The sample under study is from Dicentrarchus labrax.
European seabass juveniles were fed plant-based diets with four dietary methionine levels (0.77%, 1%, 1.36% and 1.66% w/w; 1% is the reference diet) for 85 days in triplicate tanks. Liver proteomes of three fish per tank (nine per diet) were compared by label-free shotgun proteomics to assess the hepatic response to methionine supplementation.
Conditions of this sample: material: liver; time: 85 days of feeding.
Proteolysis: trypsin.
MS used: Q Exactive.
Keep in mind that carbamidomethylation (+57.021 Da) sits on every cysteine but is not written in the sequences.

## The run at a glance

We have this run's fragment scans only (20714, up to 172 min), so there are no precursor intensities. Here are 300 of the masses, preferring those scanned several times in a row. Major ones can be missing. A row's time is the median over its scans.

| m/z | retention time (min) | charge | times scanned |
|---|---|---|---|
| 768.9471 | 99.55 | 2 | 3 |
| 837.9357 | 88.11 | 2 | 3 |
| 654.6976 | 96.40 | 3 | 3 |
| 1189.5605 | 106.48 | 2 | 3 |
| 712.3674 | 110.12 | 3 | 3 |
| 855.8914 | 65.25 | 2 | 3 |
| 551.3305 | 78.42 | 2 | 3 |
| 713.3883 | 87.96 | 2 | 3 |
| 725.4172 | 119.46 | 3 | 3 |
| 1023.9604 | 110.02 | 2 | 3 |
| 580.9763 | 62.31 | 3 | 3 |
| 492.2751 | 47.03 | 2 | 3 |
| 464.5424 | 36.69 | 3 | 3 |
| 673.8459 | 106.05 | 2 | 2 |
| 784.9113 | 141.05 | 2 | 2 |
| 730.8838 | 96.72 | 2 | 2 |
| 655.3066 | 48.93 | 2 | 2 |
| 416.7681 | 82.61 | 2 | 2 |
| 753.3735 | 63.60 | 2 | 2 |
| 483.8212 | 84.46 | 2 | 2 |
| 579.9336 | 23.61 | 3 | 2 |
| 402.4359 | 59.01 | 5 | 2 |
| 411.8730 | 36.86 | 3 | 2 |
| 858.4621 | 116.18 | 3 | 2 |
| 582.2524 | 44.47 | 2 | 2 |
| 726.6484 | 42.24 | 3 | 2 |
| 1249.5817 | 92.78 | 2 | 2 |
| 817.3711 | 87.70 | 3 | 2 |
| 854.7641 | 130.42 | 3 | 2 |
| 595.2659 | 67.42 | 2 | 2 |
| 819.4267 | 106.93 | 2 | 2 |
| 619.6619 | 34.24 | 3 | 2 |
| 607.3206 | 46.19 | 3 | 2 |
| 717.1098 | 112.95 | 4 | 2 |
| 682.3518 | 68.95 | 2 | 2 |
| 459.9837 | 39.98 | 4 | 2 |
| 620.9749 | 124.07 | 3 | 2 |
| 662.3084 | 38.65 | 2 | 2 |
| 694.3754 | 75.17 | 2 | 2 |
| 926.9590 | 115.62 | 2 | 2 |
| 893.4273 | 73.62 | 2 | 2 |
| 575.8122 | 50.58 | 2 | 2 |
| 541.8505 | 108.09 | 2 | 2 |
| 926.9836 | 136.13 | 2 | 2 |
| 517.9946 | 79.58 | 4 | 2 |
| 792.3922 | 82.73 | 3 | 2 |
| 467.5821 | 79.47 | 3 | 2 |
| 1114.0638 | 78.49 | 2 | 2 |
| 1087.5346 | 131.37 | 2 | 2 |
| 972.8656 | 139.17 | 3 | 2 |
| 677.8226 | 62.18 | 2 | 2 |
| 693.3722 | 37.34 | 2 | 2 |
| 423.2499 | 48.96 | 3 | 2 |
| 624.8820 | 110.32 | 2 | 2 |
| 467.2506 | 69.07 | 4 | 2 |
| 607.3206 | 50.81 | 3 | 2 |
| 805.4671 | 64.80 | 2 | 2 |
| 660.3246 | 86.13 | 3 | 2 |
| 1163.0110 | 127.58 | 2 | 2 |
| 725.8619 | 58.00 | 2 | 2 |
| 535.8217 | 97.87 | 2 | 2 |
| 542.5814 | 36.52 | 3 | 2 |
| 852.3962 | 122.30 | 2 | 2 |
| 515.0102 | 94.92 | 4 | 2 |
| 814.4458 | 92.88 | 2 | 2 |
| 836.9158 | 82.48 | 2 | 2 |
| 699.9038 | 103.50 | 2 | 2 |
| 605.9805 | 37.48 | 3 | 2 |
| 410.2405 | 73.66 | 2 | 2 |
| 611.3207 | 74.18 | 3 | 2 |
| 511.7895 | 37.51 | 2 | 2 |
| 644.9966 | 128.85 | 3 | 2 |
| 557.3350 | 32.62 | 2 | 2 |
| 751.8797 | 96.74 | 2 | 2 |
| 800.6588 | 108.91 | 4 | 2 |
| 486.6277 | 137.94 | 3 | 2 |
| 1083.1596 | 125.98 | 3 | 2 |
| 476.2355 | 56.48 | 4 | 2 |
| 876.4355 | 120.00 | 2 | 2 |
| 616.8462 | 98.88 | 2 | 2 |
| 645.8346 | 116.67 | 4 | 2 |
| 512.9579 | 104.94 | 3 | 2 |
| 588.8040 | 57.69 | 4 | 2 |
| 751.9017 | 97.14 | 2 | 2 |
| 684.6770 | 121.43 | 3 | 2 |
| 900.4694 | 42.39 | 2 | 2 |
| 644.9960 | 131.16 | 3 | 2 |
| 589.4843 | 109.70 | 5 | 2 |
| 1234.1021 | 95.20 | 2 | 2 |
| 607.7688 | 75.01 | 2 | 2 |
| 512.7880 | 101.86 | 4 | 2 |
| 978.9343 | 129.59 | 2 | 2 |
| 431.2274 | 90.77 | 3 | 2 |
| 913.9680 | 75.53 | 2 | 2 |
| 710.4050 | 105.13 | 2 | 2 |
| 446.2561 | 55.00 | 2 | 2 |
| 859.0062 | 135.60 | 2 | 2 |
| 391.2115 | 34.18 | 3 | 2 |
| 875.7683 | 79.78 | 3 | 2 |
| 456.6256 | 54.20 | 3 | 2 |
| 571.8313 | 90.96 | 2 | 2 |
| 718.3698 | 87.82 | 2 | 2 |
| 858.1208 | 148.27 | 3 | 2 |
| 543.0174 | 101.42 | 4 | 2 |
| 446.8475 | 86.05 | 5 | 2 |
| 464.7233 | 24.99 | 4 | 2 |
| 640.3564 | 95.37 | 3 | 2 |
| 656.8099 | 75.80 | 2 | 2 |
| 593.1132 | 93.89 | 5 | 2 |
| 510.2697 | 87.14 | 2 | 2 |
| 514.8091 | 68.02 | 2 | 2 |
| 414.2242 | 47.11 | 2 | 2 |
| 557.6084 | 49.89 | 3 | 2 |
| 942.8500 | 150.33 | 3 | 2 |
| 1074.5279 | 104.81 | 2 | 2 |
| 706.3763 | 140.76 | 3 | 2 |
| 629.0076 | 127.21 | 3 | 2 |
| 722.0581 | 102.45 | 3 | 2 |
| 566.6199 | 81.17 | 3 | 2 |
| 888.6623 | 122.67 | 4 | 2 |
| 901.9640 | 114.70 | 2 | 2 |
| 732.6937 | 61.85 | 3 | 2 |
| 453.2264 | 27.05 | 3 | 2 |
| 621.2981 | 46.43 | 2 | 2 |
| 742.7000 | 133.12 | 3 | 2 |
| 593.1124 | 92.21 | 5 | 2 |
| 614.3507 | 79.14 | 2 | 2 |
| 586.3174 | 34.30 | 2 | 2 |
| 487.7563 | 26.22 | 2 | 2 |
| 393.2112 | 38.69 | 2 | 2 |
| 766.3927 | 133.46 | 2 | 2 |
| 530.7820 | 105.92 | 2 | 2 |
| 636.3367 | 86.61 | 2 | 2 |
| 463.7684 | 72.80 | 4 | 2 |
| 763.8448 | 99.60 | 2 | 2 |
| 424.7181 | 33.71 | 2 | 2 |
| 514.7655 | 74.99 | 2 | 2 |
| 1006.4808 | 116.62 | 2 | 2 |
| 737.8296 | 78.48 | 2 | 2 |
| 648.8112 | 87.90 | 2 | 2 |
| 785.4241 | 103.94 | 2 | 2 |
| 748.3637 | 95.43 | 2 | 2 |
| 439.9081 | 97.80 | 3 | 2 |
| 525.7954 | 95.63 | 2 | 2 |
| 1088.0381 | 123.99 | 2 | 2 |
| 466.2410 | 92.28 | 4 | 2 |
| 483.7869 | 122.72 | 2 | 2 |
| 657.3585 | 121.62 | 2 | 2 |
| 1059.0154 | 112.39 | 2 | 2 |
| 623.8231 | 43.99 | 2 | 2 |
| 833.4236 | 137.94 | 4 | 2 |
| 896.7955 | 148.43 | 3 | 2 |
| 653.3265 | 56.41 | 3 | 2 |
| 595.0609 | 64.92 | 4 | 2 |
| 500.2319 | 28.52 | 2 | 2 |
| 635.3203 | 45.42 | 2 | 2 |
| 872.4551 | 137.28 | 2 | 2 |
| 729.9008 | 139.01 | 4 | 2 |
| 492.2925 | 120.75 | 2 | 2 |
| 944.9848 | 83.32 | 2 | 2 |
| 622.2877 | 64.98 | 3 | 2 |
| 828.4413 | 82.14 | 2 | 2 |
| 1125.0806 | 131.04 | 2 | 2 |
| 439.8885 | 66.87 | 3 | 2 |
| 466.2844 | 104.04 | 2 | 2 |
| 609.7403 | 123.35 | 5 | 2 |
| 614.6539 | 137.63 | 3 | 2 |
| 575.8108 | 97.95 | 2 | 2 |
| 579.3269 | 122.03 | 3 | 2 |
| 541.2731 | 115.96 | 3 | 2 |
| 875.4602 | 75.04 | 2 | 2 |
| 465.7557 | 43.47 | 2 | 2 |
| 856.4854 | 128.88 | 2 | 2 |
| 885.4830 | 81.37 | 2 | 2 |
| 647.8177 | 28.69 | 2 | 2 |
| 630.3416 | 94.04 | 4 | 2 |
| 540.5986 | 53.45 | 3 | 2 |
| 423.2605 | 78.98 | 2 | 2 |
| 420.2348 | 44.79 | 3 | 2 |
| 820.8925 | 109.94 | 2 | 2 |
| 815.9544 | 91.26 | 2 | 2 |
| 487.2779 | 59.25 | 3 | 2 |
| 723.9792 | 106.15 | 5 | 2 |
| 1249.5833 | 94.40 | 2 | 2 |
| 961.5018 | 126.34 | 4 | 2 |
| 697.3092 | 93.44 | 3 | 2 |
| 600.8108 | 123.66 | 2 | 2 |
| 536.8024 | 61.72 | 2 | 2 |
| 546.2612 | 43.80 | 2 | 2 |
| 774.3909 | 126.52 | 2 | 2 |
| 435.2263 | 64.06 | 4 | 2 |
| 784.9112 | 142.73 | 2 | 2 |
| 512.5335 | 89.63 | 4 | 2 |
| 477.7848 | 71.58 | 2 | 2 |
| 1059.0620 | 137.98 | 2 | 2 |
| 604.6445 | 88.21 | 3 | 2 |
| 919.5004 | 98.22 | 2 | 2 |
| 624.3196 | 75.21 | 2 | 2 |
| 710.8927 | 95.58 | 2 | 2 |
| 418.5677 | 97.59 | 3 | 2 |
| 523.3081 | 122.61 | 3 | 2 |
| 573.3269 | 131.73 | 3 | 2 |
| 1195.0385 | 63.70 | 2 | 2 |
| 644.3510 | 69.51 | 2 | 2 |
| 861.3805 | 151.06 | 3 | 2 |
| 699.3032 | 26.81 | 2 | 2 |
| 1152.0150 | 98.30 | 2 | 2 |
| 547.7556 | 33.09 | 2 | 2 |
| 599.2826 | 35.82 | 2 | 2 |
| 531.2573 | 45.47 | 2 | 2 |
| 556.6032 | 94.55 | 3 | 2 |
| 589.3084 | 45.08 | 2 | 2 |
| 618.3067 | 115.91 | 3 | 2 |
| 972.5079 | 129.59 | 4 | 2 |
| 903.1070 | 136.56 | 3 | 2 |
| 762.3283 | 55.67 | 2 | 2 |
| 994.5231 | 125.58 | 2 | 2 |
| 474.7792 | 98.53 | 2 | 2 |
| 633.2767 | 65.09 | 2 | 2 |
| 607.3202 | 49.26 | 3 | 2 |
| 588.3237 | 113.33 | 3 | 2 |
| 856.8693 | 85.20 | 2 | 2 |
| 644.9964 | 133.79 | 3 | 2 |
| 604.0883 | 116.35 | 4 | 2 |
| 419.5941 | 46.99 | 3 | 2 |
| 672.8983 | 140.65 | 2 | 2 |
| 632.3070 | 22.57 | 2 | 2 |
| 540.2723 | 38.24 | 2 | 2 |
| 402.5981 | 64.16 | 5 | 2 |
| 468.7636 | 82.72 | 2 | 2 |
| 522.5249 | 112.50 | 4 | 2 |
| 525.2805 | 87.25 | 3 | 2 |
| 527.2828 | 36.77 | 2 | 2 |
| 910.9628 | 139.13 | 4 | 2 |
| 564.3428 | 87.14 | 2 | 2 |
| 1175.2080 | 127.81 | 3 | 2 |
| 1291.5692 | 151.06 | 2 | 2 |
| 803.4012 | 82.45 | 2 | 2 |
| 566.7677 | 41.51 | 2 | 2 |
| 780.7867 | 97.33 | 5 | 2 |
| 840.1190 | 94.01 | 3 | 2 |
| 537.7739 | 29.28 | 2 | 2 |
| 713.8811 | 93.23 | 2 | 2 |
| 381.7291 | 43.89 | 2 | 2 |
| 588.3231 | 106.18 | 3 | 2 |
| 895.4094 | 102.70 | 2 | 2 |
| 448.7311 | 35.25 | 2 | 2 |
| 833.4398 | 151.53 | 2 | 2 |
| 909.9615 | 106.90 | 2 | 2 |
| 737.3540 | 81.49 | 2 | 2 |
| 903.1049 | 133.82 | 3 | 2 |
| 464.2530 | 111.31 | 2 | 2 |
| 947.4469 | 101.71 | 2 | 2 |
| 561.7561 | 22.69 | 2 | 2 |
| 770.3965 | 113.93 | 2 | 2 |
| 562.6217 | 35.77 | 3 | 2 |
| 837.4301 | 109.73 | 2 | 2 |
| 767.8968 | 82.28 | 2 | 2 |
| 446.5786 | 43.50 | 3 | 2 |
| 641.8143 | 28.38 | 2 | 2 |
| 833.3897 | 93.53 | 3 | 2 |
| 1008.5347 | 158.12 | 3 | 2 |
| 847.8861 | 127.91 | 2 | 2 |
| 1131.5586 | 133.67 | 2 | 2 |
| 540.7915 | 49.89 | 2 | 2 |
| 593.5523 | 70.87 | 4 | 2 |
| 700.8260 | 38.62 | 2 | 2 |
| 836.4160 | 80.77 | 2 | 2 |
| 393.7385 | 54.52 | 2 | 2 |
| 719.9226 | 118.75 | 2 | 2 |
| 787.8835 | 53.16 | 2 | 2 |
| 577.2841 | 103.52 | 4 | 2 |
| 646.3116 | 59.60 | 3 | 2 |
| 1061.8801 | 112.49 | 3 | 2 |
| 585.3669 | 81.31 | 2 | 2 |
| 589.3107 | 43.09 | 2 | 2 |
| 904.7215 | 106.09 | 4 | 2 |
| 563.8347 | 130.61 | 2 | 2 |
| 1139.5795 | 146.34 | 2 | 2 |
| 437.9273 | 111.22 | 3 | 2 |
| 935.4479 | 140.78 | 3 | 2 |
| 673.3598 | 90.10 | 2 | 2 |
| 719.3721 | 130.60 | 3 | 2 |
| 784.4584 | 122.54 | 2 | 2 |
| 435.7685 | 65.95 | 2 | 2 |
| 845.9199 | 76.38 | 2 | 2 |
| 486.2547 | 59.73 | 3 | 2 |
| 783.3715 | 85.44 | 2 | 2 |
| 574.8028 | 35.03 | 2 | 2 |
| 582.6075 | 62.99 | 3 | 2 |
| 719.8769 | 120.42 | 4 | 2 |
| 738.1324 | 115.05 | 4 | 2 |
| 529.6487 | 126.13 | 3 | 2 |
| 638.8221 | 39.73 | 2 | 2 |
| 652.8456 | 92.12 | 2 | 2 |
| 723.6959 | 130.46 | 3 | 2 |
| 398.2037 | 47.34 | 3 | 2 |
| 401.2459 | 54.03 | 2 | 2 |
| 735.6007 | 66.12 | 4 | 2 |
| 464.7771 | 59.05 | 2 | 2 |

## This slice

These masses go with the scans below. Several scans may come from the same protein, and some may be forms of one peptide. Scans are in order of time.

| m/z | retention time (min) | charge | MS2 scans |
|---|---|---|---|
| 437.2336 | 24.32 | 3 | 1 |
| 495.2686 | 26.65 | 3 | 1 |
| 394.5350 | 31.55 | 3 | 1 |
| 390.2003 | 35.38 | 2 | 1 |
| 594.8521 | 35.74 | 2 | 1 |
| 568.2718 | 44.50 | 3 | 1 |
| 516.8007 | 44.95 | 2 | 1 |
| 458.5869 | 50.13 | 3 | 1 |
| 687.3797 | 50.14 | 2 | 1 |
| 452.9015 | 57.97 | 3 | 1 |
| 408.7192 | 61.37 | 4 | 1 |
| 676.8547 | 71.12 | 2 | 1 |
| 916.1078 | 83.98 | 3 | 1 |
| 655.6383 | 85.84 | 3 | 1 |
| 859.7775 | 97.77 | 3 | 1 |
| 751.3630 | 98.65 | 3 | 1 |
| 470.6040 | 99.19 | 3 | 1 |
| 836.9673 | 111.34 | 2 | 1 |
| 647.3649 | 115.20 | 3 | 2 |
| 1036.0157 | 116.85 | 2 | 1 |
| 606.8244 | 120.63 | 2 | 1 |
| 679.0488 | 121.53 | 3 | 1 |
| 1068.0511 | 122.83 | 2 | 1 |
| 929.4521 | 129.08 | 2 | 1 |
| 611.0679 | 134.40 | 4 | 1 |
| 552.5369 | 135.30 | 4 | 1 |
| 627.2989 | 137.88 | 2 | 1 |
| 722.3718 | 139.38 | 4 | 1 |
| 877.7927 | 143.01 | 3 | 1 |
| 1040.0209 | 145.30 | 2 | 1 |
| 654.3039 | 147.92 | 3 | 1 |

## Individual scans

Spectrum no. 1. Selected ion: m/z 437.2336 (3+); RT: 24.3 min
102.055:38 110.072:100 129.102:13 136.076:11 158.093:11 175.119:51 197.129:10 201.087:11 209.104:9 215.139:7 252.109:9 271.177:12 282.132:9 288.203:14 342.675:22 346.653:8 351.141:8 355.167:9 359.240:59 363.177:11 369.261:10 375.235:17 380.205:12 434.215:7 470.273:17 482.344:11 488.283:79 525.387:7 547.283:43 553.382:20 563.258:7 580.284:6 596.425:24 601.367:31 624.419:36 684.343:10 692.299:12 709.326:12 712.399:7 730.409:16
Candidate peptides:
1) KNHAEELEALR (confidence 99%)
Peaks accounted for:
102.055  imm(E)
110.072  imm(H)
158.093  y1-NH3
175.119  y1
201.087  internal AE
209.104  internal HA
252.109  internal NH
271.177  y2-NH3
282.132  b5-NH3^2+
288.203  y2
346.653  b6-NH3^2+
355.167  b6^2+
359.240  y3
363.177  b3-NH3
380.205  b3
434.215  b4-NH3
470.273  y4-H2O
488.283  y4
563.258  b5-NH3
580.284  b5
601.367  y5
692.299  b6-NH3
709.326  b6
712.399  y6-H2O
730.409  y6

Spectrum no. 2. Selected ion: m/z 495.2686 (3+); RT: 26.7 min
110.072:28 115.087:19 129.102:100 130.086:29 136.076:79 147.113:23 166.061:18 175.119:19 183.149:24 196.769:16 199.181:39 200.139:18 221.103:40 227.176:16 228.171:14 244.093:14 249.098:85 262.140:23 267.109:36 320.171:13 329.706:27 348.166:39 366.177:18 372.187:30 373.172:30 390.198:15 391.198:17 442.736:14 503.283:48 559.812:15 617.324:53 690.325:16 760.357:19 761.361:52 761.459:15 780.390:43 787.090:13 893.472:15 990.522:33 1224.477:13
Candidate peptides:
1) EHVKPLYNIQDK (confidence 99%)
Peaks accounted for:
110.072  imm(H)
129.102  y1-H2O
130.086  y1-NH3
136.076  imm(Y)
147.113  y1
228.171  internal VK
244.093  internal QD
249.098  b2-H2O
262.140  y2
267.109  b2
348.166  b3-H2O
366.177  b3
372.187  y3-H2O
373.172  y3-NH3
390.198  y3
391.198  internal LYN
503.283  y4
559.812  y9^2+
617.324  y5
780.390  y6
893.472  y7
990.522  y8

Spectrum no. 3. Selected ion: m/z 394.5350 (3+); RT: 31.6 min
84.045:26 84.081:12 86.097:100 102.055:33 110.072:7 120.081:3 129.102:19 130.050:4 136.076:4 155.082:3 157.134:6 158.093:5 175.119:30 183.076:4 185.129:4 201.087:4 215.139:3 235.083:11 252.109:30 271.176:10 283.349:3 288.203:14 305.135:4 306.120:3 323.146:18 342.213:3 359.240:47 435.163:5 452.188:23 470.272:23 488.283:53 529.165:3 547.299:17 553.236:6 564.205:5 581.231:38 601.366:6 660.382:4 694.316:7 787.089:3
Compared with scan 1, this peptide measures about 128.10 Da lighter. Shared peaks include scan 1's y1, y2, y3, y4 and y5. Moved by the same mass: that scan's b3 to 252.109 (b2 here), b5 to 452.188 (b4 here), b6 to 581.231 (b5 here).
Candidate peptides:
1) NHAEELEALR (confidence 99%)
Peaks accounted for:
84.045  imm(E-H2O)
86.097  imm(L/I)
102.055  imm(E)
110.072  imm(H)
157.134  internal AL-CO
158.093  y1-NH3
175.119  y1
183.076  internal AE-H2O
185.129  internal AL
201.087  internal AE
235.083  b2-NH3
252.109  b2
271.176  y2-NH3
288.203  y2
305.135  b3-H2O
306.120  b3-NH3
323.146  b3
342.213  y3-NH3
359.240  y3
435.163  b4-NH3
452.188  b4
470.272  y4-H2O
488.283  y4
553.236  a5
564.205  b5-NH3
581.231  b5
601.366  y5
694.316  b6

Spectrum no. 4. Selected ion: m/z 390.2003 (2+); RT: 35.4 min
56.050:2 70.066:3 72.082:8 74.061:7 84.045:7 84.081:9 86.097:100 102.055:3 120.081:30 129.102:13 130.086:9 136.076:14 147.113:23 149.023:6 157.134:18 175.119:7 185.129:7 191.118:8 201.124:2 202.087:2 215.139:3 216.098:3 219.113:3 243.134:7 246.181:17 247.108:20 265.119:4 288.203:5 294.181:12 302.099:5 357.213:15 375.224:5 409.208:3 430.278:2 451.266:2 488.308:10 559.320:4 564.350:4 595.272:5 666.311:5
Candidate peptides:
1) LAADDFK (confidence 99%)
Peaks accounted for:
84.081  imm(K-NH3)
86.097  imm(L/I)
120.081  imm(F)
129.102  y1-H2O
130.086  y1-NH3
147.113  y1
157.134  a2
185.129  b2
294.181  y2
302.099  internal ADD
409.208  y3
595.272  y5
666.311  y6

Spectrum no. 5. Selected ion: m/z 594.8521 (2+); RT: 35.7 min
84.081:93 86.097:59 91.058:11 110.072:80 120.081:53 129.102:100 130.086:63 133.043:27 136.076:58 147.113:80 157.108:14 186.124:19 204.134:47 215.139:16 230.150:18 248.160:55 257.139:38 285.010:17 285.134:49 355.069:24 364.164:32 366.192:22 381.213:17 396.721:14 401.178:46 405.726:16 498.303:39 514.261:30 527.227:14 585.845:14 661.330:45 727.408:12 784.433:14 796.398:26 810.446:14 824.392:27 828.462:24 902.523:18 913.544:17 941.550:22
Candidate peptides:
1) RLLDQTTLTK (confidence 99%)
Peaks accounted for:
84.081  imm(K-NH3)
86.097  imm(L/I)
129.102  y1-H2O
130.086  y1-NH3
147.113  y1
230.150  y2-H2O
248.160  y2
405.726  b7-H2O^2+
498.303  b4
585.845  precursor-H2O^2+
727.408  b6
810.446  b7-H2O
828.462  b7
913.544  a8
941.550  b8
Likely co-fragmented peptide: REDIFYCGK, charge 2, m/z 594.28; its peaks: y2 204.134, y3 364.164, b3 401.178, b4 514.261, y4 527.227, b5 661.330, b6 824.392

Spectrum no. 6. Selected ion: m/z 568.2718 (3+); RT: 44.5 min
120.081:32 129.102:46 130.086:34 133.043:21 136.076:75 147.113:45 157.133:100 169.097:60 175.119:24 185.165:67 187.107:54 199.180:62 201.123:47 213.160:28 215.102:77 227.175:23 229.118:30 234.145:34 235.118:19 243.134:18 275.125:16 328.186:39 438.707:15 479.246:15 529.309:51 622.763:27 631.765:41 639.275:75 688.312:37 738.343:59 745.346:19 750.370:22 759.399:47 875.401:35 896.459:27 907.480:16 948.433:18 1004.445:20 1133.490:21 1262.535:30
Candidate peptides:
1) VDLIEEEHVCSSASK (confidence 99%)
Peaks accounted for:
129.102  y1-H2O
130.086  y1-NH3
133.043  imm(C(cam))
147.113  y1
187.107  a2
199.180  internal LI-CO
201.123  internal DL-CO
215.102  b2
227.175  internal LI
229.118  internal DL
234.145  y2
243.134  internal IE
328.186  b3
479.246  y5
622.763  y11-H2O^2+
631.765  y11^2+
639.275  y6
688.312  y12^2+
738.343  y7
875.401  y8
1004.445  y9
1133.490  y10
1262.535  y11

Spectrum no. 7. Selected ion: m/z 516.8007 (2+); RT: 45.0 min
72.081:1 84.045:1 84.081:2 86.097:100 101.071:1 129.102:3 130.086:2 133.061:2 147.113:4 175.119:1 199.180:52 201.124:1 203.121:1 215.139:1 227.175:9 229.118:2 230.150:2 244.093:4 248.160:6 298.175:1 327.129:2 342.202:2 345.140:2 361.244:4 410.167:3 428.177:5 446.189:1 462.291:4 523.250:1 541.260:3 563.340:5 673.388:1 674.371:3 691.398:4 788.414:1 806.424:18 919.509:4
Against scan 5, the neutral mass is about 156.10 Da lighter. The peaks in common include scan 5's y1 and y2. Shifted by that mass: scan 5's b4 to 342.202 (b3 here).
Candidate peptides:
1) LLDQTTLTK (confidence 99%)
Peaks accounted for:
84.045  imm(Q-NH3)
84.081  imm(K-NH3)
86.097  imm(L/I)
101.071  imm(Q)
129.102  y1-H2O
130.086  y1-NH3
147.113  y1
199.180  a2
201.124  internal LD-CO
215.139  internal TL
227.175  b2
229.118  internal LD
230.150  y2-H2O
244.093  internal DQ
248.160  y2
327.129  internal DQT-H2O
342.202  b3
345.140  internal DQT
361.244  y3
446.189  internal DQTT
462.291  y4
563.340  y5
673.388  y6-H2O
674.371  y6-NH3
691.398  y6
788.414  y7-H2O
806.424  y7
919.509  y8

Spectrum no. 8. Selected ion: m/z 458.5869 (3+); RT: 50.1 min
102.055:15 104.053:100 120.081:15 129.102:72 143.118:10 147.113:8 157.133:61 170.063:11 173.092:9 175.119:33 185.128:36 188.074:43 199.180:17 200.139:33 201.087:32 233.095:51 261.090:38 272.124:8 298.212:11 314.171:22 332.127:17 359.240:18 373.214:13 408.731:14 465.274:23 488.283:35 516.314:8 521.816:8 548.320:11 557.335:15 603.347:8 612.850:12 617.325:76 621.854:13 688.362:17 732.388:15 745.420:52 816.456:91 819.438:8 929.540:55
Candidate peptides:
1) MEAIIAKEELAR (confidence 99%)
Peaks accounted for:
102.055  imm(E)
104.053  imm(M)
157.133  internal AI-CO
173.092  internal EA-CO
175.119  y1
185.128  internal AI
200.139  internal AK
201.087  internal EA
233.095  a2
261.090  b2
298.212  internal AII
314.171  internal EAI
332.127  b3
359.240  y3
373.214  y6^2+
408.731  y7^2+
465.274  y8^2+
488.283  y4
521.816  y9^2+
557.335  y10^2+
612.850  y11-H2O^2+
617.325  y5
621.854  y11^2+
745.420  y6
816.456  y7
929.540  y8

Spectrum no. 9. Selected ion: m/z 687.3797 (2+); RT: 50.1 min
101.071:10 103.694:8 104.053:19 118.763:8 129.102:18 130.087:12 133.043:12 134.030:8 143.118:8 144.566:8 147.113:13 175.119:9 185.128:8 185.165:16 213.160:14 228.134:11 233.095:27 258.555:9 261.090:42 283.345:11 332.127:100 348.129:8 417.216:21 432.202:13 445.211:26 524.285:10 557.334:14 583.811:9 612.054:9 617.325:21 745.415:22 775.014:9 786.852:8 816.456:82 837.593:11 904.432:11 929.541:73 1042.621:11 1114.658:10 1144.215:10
Same neutral mass as scan 8, at another charge and at about the same time. The peaks in common include scan 8's b2, b3, y1, y5, y6, y7, y8 and y10^2+.
Candidate peptides:
1) MEAIIAKEELAR (confidence 99%)
Peaks accounted for:
104.053  imm(M)
175.119  y1
185.128  internal AI
233.095  a2
261.090  b2
332.127  b3
417.216  a4
445.211  b4
557.334  y10^2+
617.325  y5
745.415  y6
816.456  y7
929.541  y8
1042.621  y9

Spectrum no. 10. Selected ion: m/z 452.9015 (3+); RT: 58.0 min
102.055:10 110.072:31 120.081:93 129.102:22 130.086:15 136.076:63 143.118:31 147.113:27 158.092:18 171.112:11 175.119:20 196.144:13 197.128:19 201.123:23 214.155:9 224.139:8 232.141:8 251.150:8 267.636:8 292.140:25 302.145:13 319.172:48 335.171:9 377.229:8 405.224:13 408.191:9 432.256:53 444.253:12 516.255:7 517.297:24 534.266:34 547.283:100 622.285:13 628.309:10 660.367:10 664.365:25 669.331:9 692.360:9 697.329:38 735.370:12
Candidate peptides:
1) PGHLEYIDISGR (confidence 99%)
Peaks accounted for:
102.055  imm(E)
110.072  imm(H)
136.076  imm(Y)
158.092  y1-NH3
175.119  y1
201.123  internal IS
232.141  y2
251.150  internal HL
267.636  b5^2+
292.140  b3
302.145  y3-NH3
319.172  y3
377.229  a4
405.224  b4
432.256  y4
516.255  b5-H2O
534.266  b5
547.283  y5
660.367  y6
669.331  a6
697.329  b6

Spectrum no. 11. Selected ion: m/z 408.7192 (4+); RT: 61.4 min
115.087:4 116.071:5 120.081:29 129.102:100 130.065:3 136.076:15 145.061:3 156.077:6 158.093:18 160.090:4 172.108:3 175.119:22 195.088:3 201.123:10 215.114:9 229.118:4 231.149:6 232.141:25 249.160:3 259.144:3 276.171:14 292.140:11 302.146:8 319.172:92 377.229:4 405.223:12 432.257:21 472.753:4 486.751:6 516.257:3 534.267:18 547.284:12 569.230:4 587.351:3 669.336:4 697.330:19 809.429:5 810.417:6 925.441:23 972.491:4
Relative to scan 10, this peptide measures about 275.17 Da heavier. The peaks in common include that scan's y1, y2, y3, y4 and y5. Shifted by that mass, divided by the ion's charge: scan 10's b5 to 809.429 (b7 here), b5^2+ to 405.223 (b7^2+ here), b6 to 972.491 (b8 here).
Candidate peptides:
1) FKPGHLEYIDISGR (confidence 98%)
Peaks accounted for:
120.081  imm(F)
136.076  imm(Y)
145.061  internal SG
158.093  y1-NH3
160.090  y3^2+
175.119  y1
195.088  internal GH
201.123  internal IS
215.114  y2-NH3
229.118  internal ID
232.141  y2
259.144  b2-NH3
276.171  b2
292.140  internal PGH
302.146  y3-NH3
319.172  y3
405.223  b7^2+
432.257  y4
486.751  b8^2+
534.267  internal PGHLE
547.284  y5
697.330  internal PGHLEY
809.429  b7
972.491  b8

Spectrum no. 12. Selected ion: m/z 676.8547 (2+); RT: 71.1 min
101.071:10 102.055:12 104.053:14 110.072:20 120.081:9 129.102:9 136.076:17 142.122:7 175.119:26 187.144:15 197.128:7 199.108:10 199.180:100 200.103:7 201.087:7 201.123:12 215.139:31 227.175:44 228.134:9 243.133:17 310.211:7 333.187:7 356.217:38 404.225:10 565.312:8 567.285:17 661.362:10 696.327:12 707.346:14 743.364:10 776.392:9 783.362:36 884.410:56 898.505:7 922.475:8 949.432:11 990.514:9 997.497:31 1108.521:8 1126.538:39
Candidate peptides:
1) LIELTSEYAASR (confidence 99%)
Peaks accounted for:
102.055  imm(E)
136.076  imm(Y)
175.119  y1
187.144  internal LT-CO
197.128  internal LT-H2O
199.180  a2
215.139  internal LT
227.175  b2
243.133  internal IE
333.187  y3
356.217  b3
404.225  y4
567.285  y5
696.327  y6
783.362  y7
884.410  y8
997.497  y9
1108.521  y10-H2O
1126.538  y10

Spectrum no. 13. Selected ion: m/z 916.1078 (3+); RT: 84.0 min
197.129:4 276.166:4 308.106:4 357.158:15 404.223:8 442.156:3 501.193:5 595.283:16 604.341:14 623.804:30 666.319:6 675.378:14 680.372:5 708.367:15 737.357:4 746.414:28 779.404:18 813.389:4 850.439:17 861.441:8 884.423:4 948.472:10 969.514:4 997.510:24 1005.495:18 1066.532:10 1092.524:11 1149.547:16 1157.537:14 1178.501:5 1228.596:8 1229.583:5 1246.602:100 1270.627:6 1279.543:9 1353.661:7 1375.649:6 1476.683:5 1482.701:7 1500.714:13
Candidate peptides:
1) LASGEHIAAFCLTEPGSGSDAASIQTR (confidence 99%)
Peaks accounted for:
276.166  y2
308.106  internal FC
404.223  y3
501.193  internal PGSGSD
595.283  b6
604.341  y5
623.804  y13^2+
675.378  y6
680.372  a7
708.367  b7
746.414  y7
779.404  b8
850.439  b9
861.441  y8
948.472  y9
969.514  a10
997.510  b10
1005.495  y10
1092.524  y11
1149.547  y12
1157.537  b11
1228.596  y13-H2O
1229.583  y13-NH3
1246.602  y13
1270.627  b12
1353.661  b13-H2O
1375.649  y14
1476.683  y15
1482.701  b14-H2O
1500.714  b14

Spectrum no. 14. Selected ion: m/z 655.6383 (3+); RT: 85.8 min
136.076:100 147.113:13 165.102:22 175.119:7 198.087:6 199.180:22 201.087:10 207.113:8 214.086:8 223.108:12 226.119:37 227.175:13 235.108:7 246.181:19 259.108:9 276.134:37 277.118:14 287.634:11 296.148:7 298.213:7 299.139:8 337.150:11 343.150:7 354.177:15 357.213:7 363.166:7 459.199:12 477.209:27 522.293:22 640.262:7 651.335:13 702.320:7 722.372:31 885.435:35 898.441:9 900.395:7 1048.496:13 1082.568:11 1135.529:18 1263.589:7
Candidate peptides:
1) FQSNPQQSYYAEFEVK (confidence 99%)
Peaks accounted for:
136.076  imm(Y)
147.113  y1
201.087  internal AE
207.113  internal YA-CO
226.119  internal PQ
235.108  internal YA
246.181  y2
259.108  b2-NH3
276.134  b2
277.118  internal EF
354.177  internal PQQ
357.213  y3-H2O
363.166  b3
459.199  b4-H2O
477.209  b4
522.293  y4
651.335  y5
702.320  b6
722.372  y6
885.435  y7
1048.496  y8
1135.529  y9
1263.589  y10

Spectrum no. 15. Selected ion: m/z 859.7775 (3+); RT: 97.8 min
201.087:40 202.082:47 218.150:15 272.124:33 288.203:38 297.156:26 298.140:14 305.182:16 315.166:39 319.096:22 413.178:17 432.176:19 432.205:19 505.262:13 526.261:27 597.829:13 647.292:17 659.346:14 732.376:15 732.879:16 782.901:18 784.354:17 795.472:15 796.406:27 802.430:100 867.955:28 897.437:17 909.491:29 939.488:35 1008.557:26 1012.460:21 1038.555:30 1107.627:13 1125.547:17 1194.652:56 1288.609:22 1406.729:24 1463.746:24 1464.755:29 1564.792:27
Candidate peptides:
1) NSLGGSVDLGLTGPDGVVHPSLAESAK (confidence 99%)
Peaks accounted for:
201.087  internal AE
202.082  b2
218.150  y2
272.124  internal DGV
297.156  b3-H2O
298.140  b3-NH3
305.182  y3
315.166  b3
505.262  y5
597.829  y12^2+
732.376  y15^2+
732.879  y15^2+ isotope
782.901  y16^2+
802.430  y8
867.955  y18^2+
939.488  y9
1038.555  y10
1194.652  y12
1406.729  y14
1463.746  y15
1464.755  y15 isotope
1564.792  y16

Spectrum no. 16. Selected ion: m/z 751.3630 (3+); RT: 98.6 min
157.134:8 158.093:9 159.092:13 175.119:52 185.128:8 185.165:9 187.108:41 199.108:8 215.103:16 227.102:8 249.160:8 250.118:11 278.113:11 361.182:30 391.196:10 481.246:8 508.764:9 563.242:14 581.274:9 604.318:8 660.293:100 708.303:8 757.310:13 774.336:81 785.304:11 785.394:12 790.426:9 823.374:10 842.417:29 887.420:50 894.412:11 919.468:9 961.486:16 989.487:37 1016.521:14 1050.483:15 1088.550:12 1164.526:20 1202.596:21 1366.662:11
Candidate peptides:
1) VAGHSLGYGFVNYLNPSDADR (confidence 99%)
Peaks accounted for:
158.093  y1-NH3
175.119  y1
250.118  internal NY-CO
278.113  internal NY
361.182  y3
391.196  internal NYL
563.242  y5
604.318  b7-H2O
660.293  y6
757.310  y7-NH3
774.336  y7
785.394  b8
842.417  b9
887.420  y8
961.486  a10
989.487  b10
1050.483  y9
1088.550  b11
1164.526  y10
1202.596  b12

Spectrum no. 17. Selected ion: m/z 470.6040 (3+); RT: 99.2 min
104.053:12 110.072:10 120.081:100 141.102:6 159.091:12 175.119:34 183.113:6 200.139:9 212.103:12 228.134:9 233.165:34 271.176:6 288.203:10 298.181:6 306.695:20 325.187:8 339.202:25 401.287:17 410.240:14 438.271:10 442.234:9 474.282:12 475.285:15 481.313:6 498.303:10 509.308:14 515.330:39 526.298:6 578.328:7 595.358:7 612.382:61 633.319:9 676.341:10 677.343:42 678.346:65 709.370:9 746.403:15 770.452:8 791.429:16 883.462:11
Candidate peptides:
1) APLQVMSAPNLLR (confidence 99%)
Peaks accounted for:
104.053  imm(M)
141.102  a2
175.119  y1
271.176  y2-NH3
288.203  y2
298.181  y5-NH3^2+
306.695  y5^2+
325.187  internal PNL
339.202  internal PLQ
401.287  y3
410.240  b4
438.271  internal PLQV
481.313  a5
498.303  y4-NH3
509.308  b5
515.330  y4
595.358  y5-NH3
612.382  y5
709.370  b7-H2O
770.452  y7

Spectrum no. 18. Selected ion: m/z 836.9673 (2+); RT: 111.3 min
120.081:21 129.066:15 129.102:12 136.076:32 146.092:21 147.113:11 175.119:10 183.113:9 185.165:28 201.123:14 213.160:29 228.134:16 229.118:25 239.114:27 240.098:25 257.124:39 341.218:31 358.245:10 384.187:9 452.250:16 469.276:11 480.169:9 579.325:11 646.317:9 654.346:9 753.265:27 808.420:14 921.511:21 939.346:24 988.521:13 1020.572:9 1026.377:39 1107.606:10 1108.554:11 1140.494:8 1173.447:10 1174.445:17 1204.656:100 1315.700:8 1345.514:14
Candidate peptides:
1) IVQQPSVLEQVFSAK (confidence 99%)
Peaks accounted for:
120.081  imm(F)
129.102  y1-H2O
147.113  y1
185.165  a2
201.123  y2-NH3
213.160  b2
228.134  internal VQ
257.124  internal QQ
341.218  b3
452.250  y4
469.276  b4
654.346  internal PSVLEQ
808.420  y7
921.511  y8
1020.572  y9
1107.606  y10
1204.656  y11
1315.700  y12-NH3

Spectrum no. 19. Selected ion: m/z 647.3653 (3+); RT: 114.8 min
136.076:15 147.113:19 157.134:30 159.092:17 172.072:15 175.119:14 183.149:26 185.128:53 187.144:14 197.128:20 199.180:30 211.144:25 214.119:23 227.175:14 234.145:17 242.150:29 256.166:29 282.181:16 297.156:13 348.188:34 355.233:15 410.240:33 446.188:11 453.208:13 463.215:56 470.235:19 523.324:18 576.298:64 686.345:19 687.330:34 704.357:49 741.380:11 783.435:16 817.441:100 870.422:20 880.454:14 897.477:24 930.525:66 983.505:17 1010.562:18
Candidate peptides:
1) IAAATIGNANILLQIDNSK (confidence 99%)
Peaks accounted for:
147.113  y1
157.134  a2
172.072  internal GN
185.128  b2
199.180  internal IL-CO
214.119  internal AAA
227.175  internal IL
234.145  y2
242.150  internal LQ
256.166  b3
348.188  y3
355.233  internal LLQ
410.240  b5-H2O
446.188  y4-NH3
463.215  y4
523.324  b6-H2O
576.298  y5
686.345  y6-H2O
687.330  y6-NH3
704.357  y6
783.435  b9
817.441  y7
880.454  b10-NH3
897.477  b10
930.525  y8
1010.562  b11

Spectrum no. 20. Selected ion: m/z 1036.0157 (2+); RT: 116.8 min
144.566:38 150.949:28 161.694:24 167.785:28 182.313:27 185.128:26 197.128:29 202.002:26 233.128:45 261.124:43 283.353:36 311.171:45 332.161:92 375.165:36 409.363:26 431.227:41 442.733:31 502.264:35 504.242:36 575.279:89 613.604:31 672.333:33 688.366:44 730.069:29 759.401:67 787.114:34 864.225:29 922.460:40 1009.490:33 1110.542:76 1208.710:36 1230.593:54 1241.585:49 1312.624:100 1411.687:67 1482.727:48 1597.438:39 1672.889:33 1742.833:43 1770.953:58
Candidate peptides:
1) LTNPYAVAMTSYALANENK (confidence 99%)
Peaks accounted for:
185.128  internal AL
197.128  b2-H2O
233.128  internal PY-CO
261.124  internal PY
311.171  b3-H2O
332.161  internal PYA
375.165  internal NPY
431.227  internal PYAV
502.264  internal PYAVA
504.242  y4
575.279  y5
688.366  y6
759.401  b7
922.460  y8
1009.490  y9
1110.542  y10
1241.585  y11
1312.624  b12
1411.687  y13
1482.727  y14
1742.833  y16

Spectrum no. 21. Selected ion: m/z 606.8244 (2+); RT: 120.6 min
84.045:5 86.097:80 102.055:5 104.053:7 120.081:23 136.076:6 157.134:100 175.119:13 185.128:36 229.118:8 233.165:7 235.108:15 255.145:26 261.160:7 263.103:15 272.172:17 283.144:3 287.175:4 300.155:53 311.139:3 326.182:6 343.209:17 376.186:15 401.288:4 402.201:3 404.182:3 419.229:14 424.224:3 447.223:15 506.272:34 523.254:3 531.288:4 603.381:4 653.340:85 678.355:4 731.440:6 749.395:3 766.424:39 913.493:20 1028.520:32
Candidate peptides:
1) AIDFIFYAPR (confidence 99%)
Peaks accounted for:
86.097  imm(L/I)
120.081  imm(F)
136.076  imm(Y)
157.134  a2
175.119  y1
185.128  b2
229.118  internal ID
233.165  internal FI-CO
235.108  internal YA
255.145  y2-NH3
261.160  internal FI
263.103  internal DF
272.172  y2
283.144  internal FY-CO
300.155  b3
311.139  internal FY
326.182  y3-NH3
343.209  y3
376.186  internal IDF
419.229  a4
424.224  internal IFY
447.223  b4
506.272  y4
523.254  internal DFIF
653.340  y5
749.395  y6-NH3
766.424  y6
913.493  y7
1028.520  y8

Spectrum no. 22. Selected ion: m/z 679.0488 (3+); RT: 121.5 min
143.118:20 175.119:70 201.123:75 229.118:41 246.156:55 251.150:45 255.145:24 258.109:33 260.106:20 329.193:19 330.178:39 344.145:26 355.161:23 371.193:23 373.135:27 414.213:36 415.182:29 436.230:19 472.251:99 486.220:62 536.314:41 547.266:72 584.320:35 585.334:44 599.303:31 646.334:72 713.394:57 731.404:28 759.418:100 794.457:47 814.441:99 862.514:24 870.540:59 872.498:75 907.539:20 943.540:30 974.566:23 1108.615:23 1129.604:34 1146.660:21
Candidate peptides:
1) LHYLGPLLSNLTQLPEAR (confidence 99%)
Peaks accounted for:
175.119  y1
246.156  y2
251.150  b2
255.145  b4-H2O^2+
414.213  b3
472.251  y4
584.320  b5
585.334  y5
713.394  y6
794.457  b7
814.441  y7
907.539  b8
1108.615  b10

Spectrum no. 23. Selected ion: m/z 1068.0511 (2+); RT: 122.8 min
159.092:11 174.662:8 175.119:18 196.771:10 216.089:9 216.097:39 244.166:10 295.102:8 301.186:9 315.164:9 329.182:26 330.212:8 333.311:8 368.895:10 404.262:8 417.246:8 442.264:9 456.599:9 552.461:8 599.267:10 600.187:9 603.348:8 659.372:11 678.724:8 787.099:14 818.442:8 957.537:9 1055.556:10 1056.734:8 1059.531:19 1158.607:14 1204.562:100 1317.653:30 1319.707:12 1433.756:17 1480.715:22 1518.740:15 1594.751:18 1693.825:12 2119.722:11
Candidate peptides:
1) TNLIVNYLPQSMTQDELR (confidence 90%)
Peaks accounted for:
175.119  y1
216.097  b2
301.186  a3
329.182  b3
417.246  y3
442.264  b4
818.442  b7
1059.531  precursor-NH3^2+
1204.562  y10
1317.653  y11
1480.715  y12
1594.751  y13
1693.825  y14

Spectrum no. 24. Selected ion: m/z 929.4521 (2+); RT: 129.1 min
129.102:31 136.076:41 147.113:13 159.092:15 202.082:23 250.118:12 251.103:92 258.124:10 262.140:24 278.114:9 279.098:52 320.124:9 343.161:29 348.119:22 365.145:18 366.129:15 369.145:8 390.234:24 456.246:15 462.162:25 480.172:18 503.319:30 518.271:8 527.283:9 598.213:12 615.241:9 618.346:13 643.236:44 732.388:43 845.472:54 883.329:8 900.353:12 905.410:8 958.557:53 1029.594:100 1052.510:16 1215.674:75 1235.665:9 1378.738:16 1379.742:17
Candidate peptides:
1) DYSNYWAIINDLKDK (confidence 99%)
Peaks accounted for:
129.102  y1-H2O
136.076  imm(Y)
147.113  y1
159.092  imm(W)
202.082  internal SN
250.118  internal NY-CO
251.103  a2
258.124  internal WA
262.140  y2
278.114  internal NY
279.098  b2
343.161  internal IND
348.119  b3-H2O
365.145  internal YSN
366.129  b3
390.234  y3
456.246  internal IIND
462.162  b4-H2O
480.172  b4
503.319  y4
615.241  a5
618.346  y5
643.236  b5
732.388  y6
845.472  y7
883.329  b7-NH3
900.353  b7
958.557  y8
1029.594  y9
1215.674  y10
1378.738  y11
1379.742  y11 isotope

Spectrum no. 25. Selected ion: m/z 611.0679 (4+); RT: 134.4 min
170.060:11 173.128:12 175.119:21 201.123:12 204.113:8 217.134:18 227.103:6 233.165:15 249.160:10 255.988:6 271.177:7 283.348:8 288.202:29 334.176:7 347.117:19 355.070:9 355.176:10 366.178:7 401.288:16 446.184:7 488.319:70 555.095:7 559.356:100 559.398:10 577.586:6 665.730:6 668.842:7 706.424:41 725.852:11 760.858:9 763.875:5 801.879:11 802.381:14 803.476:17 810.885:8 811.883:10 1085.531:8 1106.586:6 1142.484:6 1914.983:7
Candidate peptides:
1) WCVKPEWVHLDSTPFASLLR (confidence 99%)
Peaks accounted for:
173.128  internal SL-CO
175.119  y1
201.123  internal SL
227.103  internal PE
271.177  y2-NH3
288.202  y2
347.117  b2
366.178  internal HLD
401.288  y3
446.184  b3
488.319  y4
559.356  y5
706.424  y6
725.852  b11^2+
760.858  b12-NH3^2+
803.476  y7
810.885  b13-H2O^2+
1085.531  b8
1106.586  y10

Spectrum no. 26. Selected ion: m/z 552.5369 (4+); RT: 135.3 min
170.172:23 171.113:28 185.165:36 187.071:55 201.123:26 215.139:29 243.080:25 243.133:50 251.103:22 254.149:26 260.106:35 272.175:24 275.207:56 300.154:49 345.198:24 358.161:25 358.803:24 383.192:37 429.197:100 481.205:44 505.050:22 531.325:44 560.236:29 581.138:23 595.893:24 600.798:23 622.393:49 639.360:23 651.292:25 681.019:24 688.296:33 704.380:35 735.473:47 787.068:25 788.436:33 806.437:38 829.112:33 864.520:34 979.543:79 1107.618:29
Candidate peptides:
1) ADLEMQIEGLQDELAYLKK (confidence 99%)
Peaks accounted for:
171.113  internal GL
187.071  b2
215.139  internal LE-CO
243.133  internal LE
260.106  internal MQ
275.207  y2
300.154  b3
358.161  internal DLE
429.197  b4
560.236  b5
622.393  y5
639.360  y11^2+
688.296  b6
735.473  y6
864.520  y7
979.543  y8

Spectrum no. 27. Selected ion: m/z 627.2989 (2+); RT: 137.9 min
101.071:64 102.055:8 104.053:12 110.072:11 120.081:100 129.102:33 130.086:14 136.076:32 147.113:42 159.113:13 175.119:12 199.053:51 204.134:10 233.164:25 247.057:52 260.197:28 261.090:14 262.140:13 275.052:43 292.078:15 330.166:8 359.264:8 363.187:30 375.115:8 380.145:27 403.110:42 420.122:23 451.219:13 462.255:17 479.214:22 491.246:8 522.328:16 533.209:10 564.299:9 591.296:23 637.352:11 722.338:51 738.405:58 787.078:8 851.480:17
Candidate peptides: unknown

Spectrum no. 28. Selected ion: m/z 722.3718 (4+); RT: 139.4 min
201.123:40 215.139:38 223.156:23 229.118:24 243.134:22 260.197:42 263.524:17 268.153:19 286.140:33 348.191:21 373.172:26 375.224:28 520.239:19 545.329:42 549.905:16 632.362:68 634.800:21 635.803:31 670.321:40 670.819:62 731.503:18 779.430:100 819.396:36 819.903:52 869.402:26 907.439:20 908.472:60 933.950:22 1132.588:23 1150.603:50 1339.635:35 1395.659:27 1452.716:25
Candidate peptides:
1) TISHYHETLGEALQGVELEFSGLDIK (confidence 90%)
Peaks accounted for:
201.123  internal IS
215.139  b2
229.118  internal VE
243.134  internal EL
260.197  y2
286.140  internal GVE
373.172  internal SGLD
375.224  y3
545.329  y5
632.362  y6
634.800  b11^2+
670.321  b12^2+
670.819  b12^2+ isotope
779.430  y7
819.396  b15^2+
819.903  b15^2+ isotope
908.472  y8
1132.588  y10-H2O
1150.603  y10
1339.635  b12
1452.716  b13

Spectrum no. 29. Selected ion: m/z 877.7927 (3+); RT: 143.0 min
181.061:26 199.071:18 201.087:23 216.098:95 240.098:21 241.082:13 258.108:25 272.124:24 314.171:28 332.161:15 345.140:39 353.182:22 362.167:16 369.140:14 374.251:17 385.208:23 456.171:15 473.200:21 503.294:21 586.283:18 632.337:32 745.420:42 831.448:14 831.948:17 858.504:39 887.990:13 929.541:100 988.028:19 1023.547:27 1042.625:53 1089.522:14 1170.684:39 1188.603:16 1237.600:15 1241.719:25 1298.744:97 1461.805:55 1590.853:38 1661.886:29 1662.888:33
Candidate peptides:
1) SQEQLAAELAEYGAQIALLEEAKR (confidence 99%)
Peaks accounted for:
199.071  b2-NH3
201.087  internal AE
216.098  b2
240.098  internal QE-H2O
258.108  internal QE
272.124  internal AAE
314.171  internal AEL
345.140  b3
374.251  y3
385.208  internal LAAE
456.171  b4-NH3
473.200  b4
503.294  y4
586.283  b5
632.337  y5
745.420  y6
831.448  y15^2+
831.948  y15^2+ isotope
858.504  y7
887.990  y16^2+
929.541  y8
988.028  y18^2+
1023.547  y19^2+
1042.625  y9
1170.684  y10
1241.719  y11
1298.744  y12
1461.805  y13
1590.853  y14
1661.886  y15
1662.888  y15 isotope

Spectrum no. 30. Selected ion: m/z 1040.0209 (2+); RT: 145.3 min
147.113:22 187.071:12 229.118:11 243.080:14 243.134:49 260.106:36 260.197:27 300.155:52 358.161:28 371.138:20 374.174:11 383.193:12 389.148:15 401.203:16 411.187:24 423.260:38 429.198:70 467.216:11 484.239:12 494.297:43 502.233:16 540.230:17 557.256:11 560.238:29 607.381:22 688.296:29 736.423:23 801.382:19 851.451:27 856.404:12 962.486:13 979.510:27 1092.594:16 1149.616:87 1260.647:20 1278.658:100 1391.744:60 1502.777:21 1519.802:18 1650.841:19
Compared with scan 26, the neutral mass is about 128.09 Da lighter. Recurring here: that scan's b2, b3, b4, b5 and b6. Shifted by that mass: that scan's y2 to 147.113 (y1 here), y5 to 494.297 (y4 here), y6 to 607.381 (y5 here), y7 to 736.423 (y6 here), y8 to 851.451 (y7 here).
Candidate peptides:
1) ADLEMQIEGLQDELAYLK (confidence 99%)
Peaks accounted for:
147.113  y1
187.071  b2
229.118  internal DL
243.134  internal LE
260.106  internal MQ
260.197  y2
300.155  b3
358.161  internal DLE
371.138  internal EMQ-H2O
374.174  internal LEM
389.148  internal EMQ
401.203  a4
411.187  b4-H2O
423.260  y3
429.198  b4
494.297  y4
502.233  internal LEMQ
560.238  b5
607.381  y5
688.296  b6
736.423  y6
801.382  b7
851.451  y7
962.486  y8-NH3
979.510  y8
1092.594  y9
1149.616  y10
1260.647  y11-H2O
1278.658  y11
1391.744  y12
1502.777  y13-NH3
1519.802  y13
1650.841  y14

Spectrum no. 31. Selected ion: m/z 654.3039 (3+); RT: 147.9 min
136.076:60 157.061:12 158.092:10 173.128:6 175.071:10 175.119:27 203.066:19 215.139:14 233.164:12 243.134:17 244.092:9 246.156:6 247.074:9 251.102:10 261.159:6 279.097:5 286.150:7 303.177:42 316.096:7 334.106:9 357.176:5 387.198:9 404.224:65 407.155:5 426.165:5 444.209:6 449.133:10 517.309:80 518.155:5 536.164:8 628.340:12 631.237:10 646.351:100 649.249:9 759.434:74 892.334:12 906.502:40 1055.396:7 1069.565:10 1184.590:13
Candidate peptides:
1) SDMDSLQDYFLELTGAR (confidence 99%)
Peaks accounted for:
136.076  imm(Y)
158.092  y1-NH3
175.071  a2
175.119  y1
203.066  b2
215.139  internal LT
233.164  internal FL-CO
243.134  internal LE
244.092  internal QD
246.156  y2
247.074  internal DM
251.102  internal DY-CO
261.159  internal FL
279.097  internal DY
286.150  y3-NH3
303.177  y3
316.096  b3-H2O
334.106  b3
357.176  internal LQD
387.198  y4-NH3
404.224  y4
407.155  internal QDY
426.165  internal DYF
444.209  internal DSLQ
449.133  b4
517.309  y5
518.155  b5-H2O
536.164  b5
628.340  y6-H2O
631.237  b6-H2O
646.351  y6
649.249  b6
759.434  y7
892.334  b8
906.502  y8
1055.396  b9
1069.565  y9
1184.590  y10

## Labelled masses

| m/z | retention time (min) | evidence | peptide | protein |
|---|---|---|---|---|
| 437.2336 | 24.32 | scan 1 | KNHAEELEALR | krt94 (or a close relative) |
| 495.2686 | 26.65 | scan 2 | EHVKPLYNIQDK | Bleomycin hydrolase (A0A8C4E6G3) |
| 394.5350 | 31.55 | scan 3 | NHAEELEALR | krt94 (or a close relative) |
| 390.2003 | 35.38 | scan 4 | LAADDFK | krt94 (or a close relative) |
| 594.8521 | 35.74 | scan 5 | RLLDQTTLTK | krt94 (or a close relative) |
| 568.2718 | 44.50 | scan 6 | VDLIEEEHVCSSASK | Complement component c3-1 (F8R8R0) |
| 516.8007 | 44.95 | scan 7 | LLDQTTLTK | krt94 (or a close relative) |
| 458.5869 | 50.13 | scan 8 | MEAIIAKEELAR | ezra |
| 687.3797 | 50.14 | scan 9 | MEAIIAKEELAR | ezra |
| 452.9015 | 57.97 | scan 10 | PGHLEYIDISGR | GLRX1 |
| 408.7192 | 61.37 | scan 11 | FKPGHLEYIDISGR | GLRX1 |
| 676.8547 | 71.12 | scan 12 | LIELTSEYAASR | acad9 |
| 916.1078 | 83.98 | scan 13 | LASGEHIAAFCLTEPGSGSDAASIQTR | acad9 |
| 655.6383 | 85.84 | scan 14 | FQSNPQQSYYAEFEVK | Complement component c3-1 (F8R8R0) |
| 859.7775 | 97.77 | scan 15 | NSLGGSVDLGLTGPDGVVHPSLAESAK | acad9 |
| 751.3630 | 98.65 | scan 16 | VAGHSLGYGFVNYLNPSDADR | ELAV-like protein (A0A8P4KS32) |
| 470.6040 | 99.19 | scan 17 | APLQVMSAPNLLR | Complement component c3-1 (F8R8R0) |
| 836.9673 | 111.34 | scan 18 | IVQQPSVLEQVFSAK | atg7 |
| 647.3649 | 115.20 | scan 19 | IAAATIGNANILLQIDNSK | krt94 (or a close relative) |
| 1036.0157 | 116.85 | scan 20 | LTNPYAVAMTSYALANENK | Complement component c3-1 (F8R8R0) |
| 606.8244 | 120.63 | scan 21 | AIDFIFYAPR | ezra |
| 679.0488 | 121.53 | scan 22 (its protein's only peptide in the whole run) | LHYLGPLLSNLTQLPEAR | hgh1 (rests on one peptide) |
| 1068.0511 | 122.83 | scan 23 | TNLIVNYLPQSMTQDELR | ELAV-like protein (A0A8P4KS32) |
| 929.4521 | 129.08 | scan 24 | DYSNYWAIINDLKDK | krt94 (or a close relative) |
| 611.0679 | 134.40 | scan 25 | WCVKPEWVHLDSTPFASLLR | g6pc1a.1 |
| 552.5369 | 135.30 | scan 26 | ADLEMQIEGLQDELAYLKK | krt94 (or a close relative) |
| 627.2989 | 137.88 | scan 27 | unknown | - |
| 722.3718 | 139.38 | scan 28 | TISHYHETLGEALQGVELEFSGLDIK | tm9sf3 |
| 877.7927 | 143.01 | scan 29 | SQEQLAAELAEYGAQIALLEEAKR | ezra |
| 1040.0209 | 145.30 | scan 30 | ADLEMQIEGLQDELAYLK | krt94 (or a close relative) |
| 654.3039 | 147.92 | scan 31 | SDMDSLQDYFLELTGAR | GLRX1 |

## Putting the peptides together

- Scans 1, 3, 4, 5, 7, 19, 24, 26 and 30: 9 peptides of Keratin 93 (krt94, A0A8C4ILG3). These scans cover residues 126-166 and 188-226 of its 410 residues.
- Scans 6, 14, 17 and 20: 4 peptides of Complement component c3-1 (C3, F8R8R0). These scans cover residues 24-36, 217-232, 854-868 and 1173-1191 of its 1653 residues.
- Scans 8, 9, 21 and 29: 3 peptides of Ezrin a (ezra, A0A8C4NRF9). These scans cover residues 289-298, 419-430 and 438-461 of its 614 residues.
- Scans 10, 11 and 31: 3 peptides of Glutaredoxin-1 (GLRX1, E6ZG15). These scans cover residues 38-68 of its 105 residues.
- Scans 12, 13 and 15: 3 peptides of Complex I assembly factor ACAD9, mitochondrial (acad9, A0A8C4E509). These scans cover residues 186-212, 334-345 and 489-515 of its 637 residues.
- Scans 16 and 23: 2 peptides of ELAV-like protein (LOC127360191, A0A8P4KS32). These scans cover residues 42-59 and 78-98 of its 348 residues.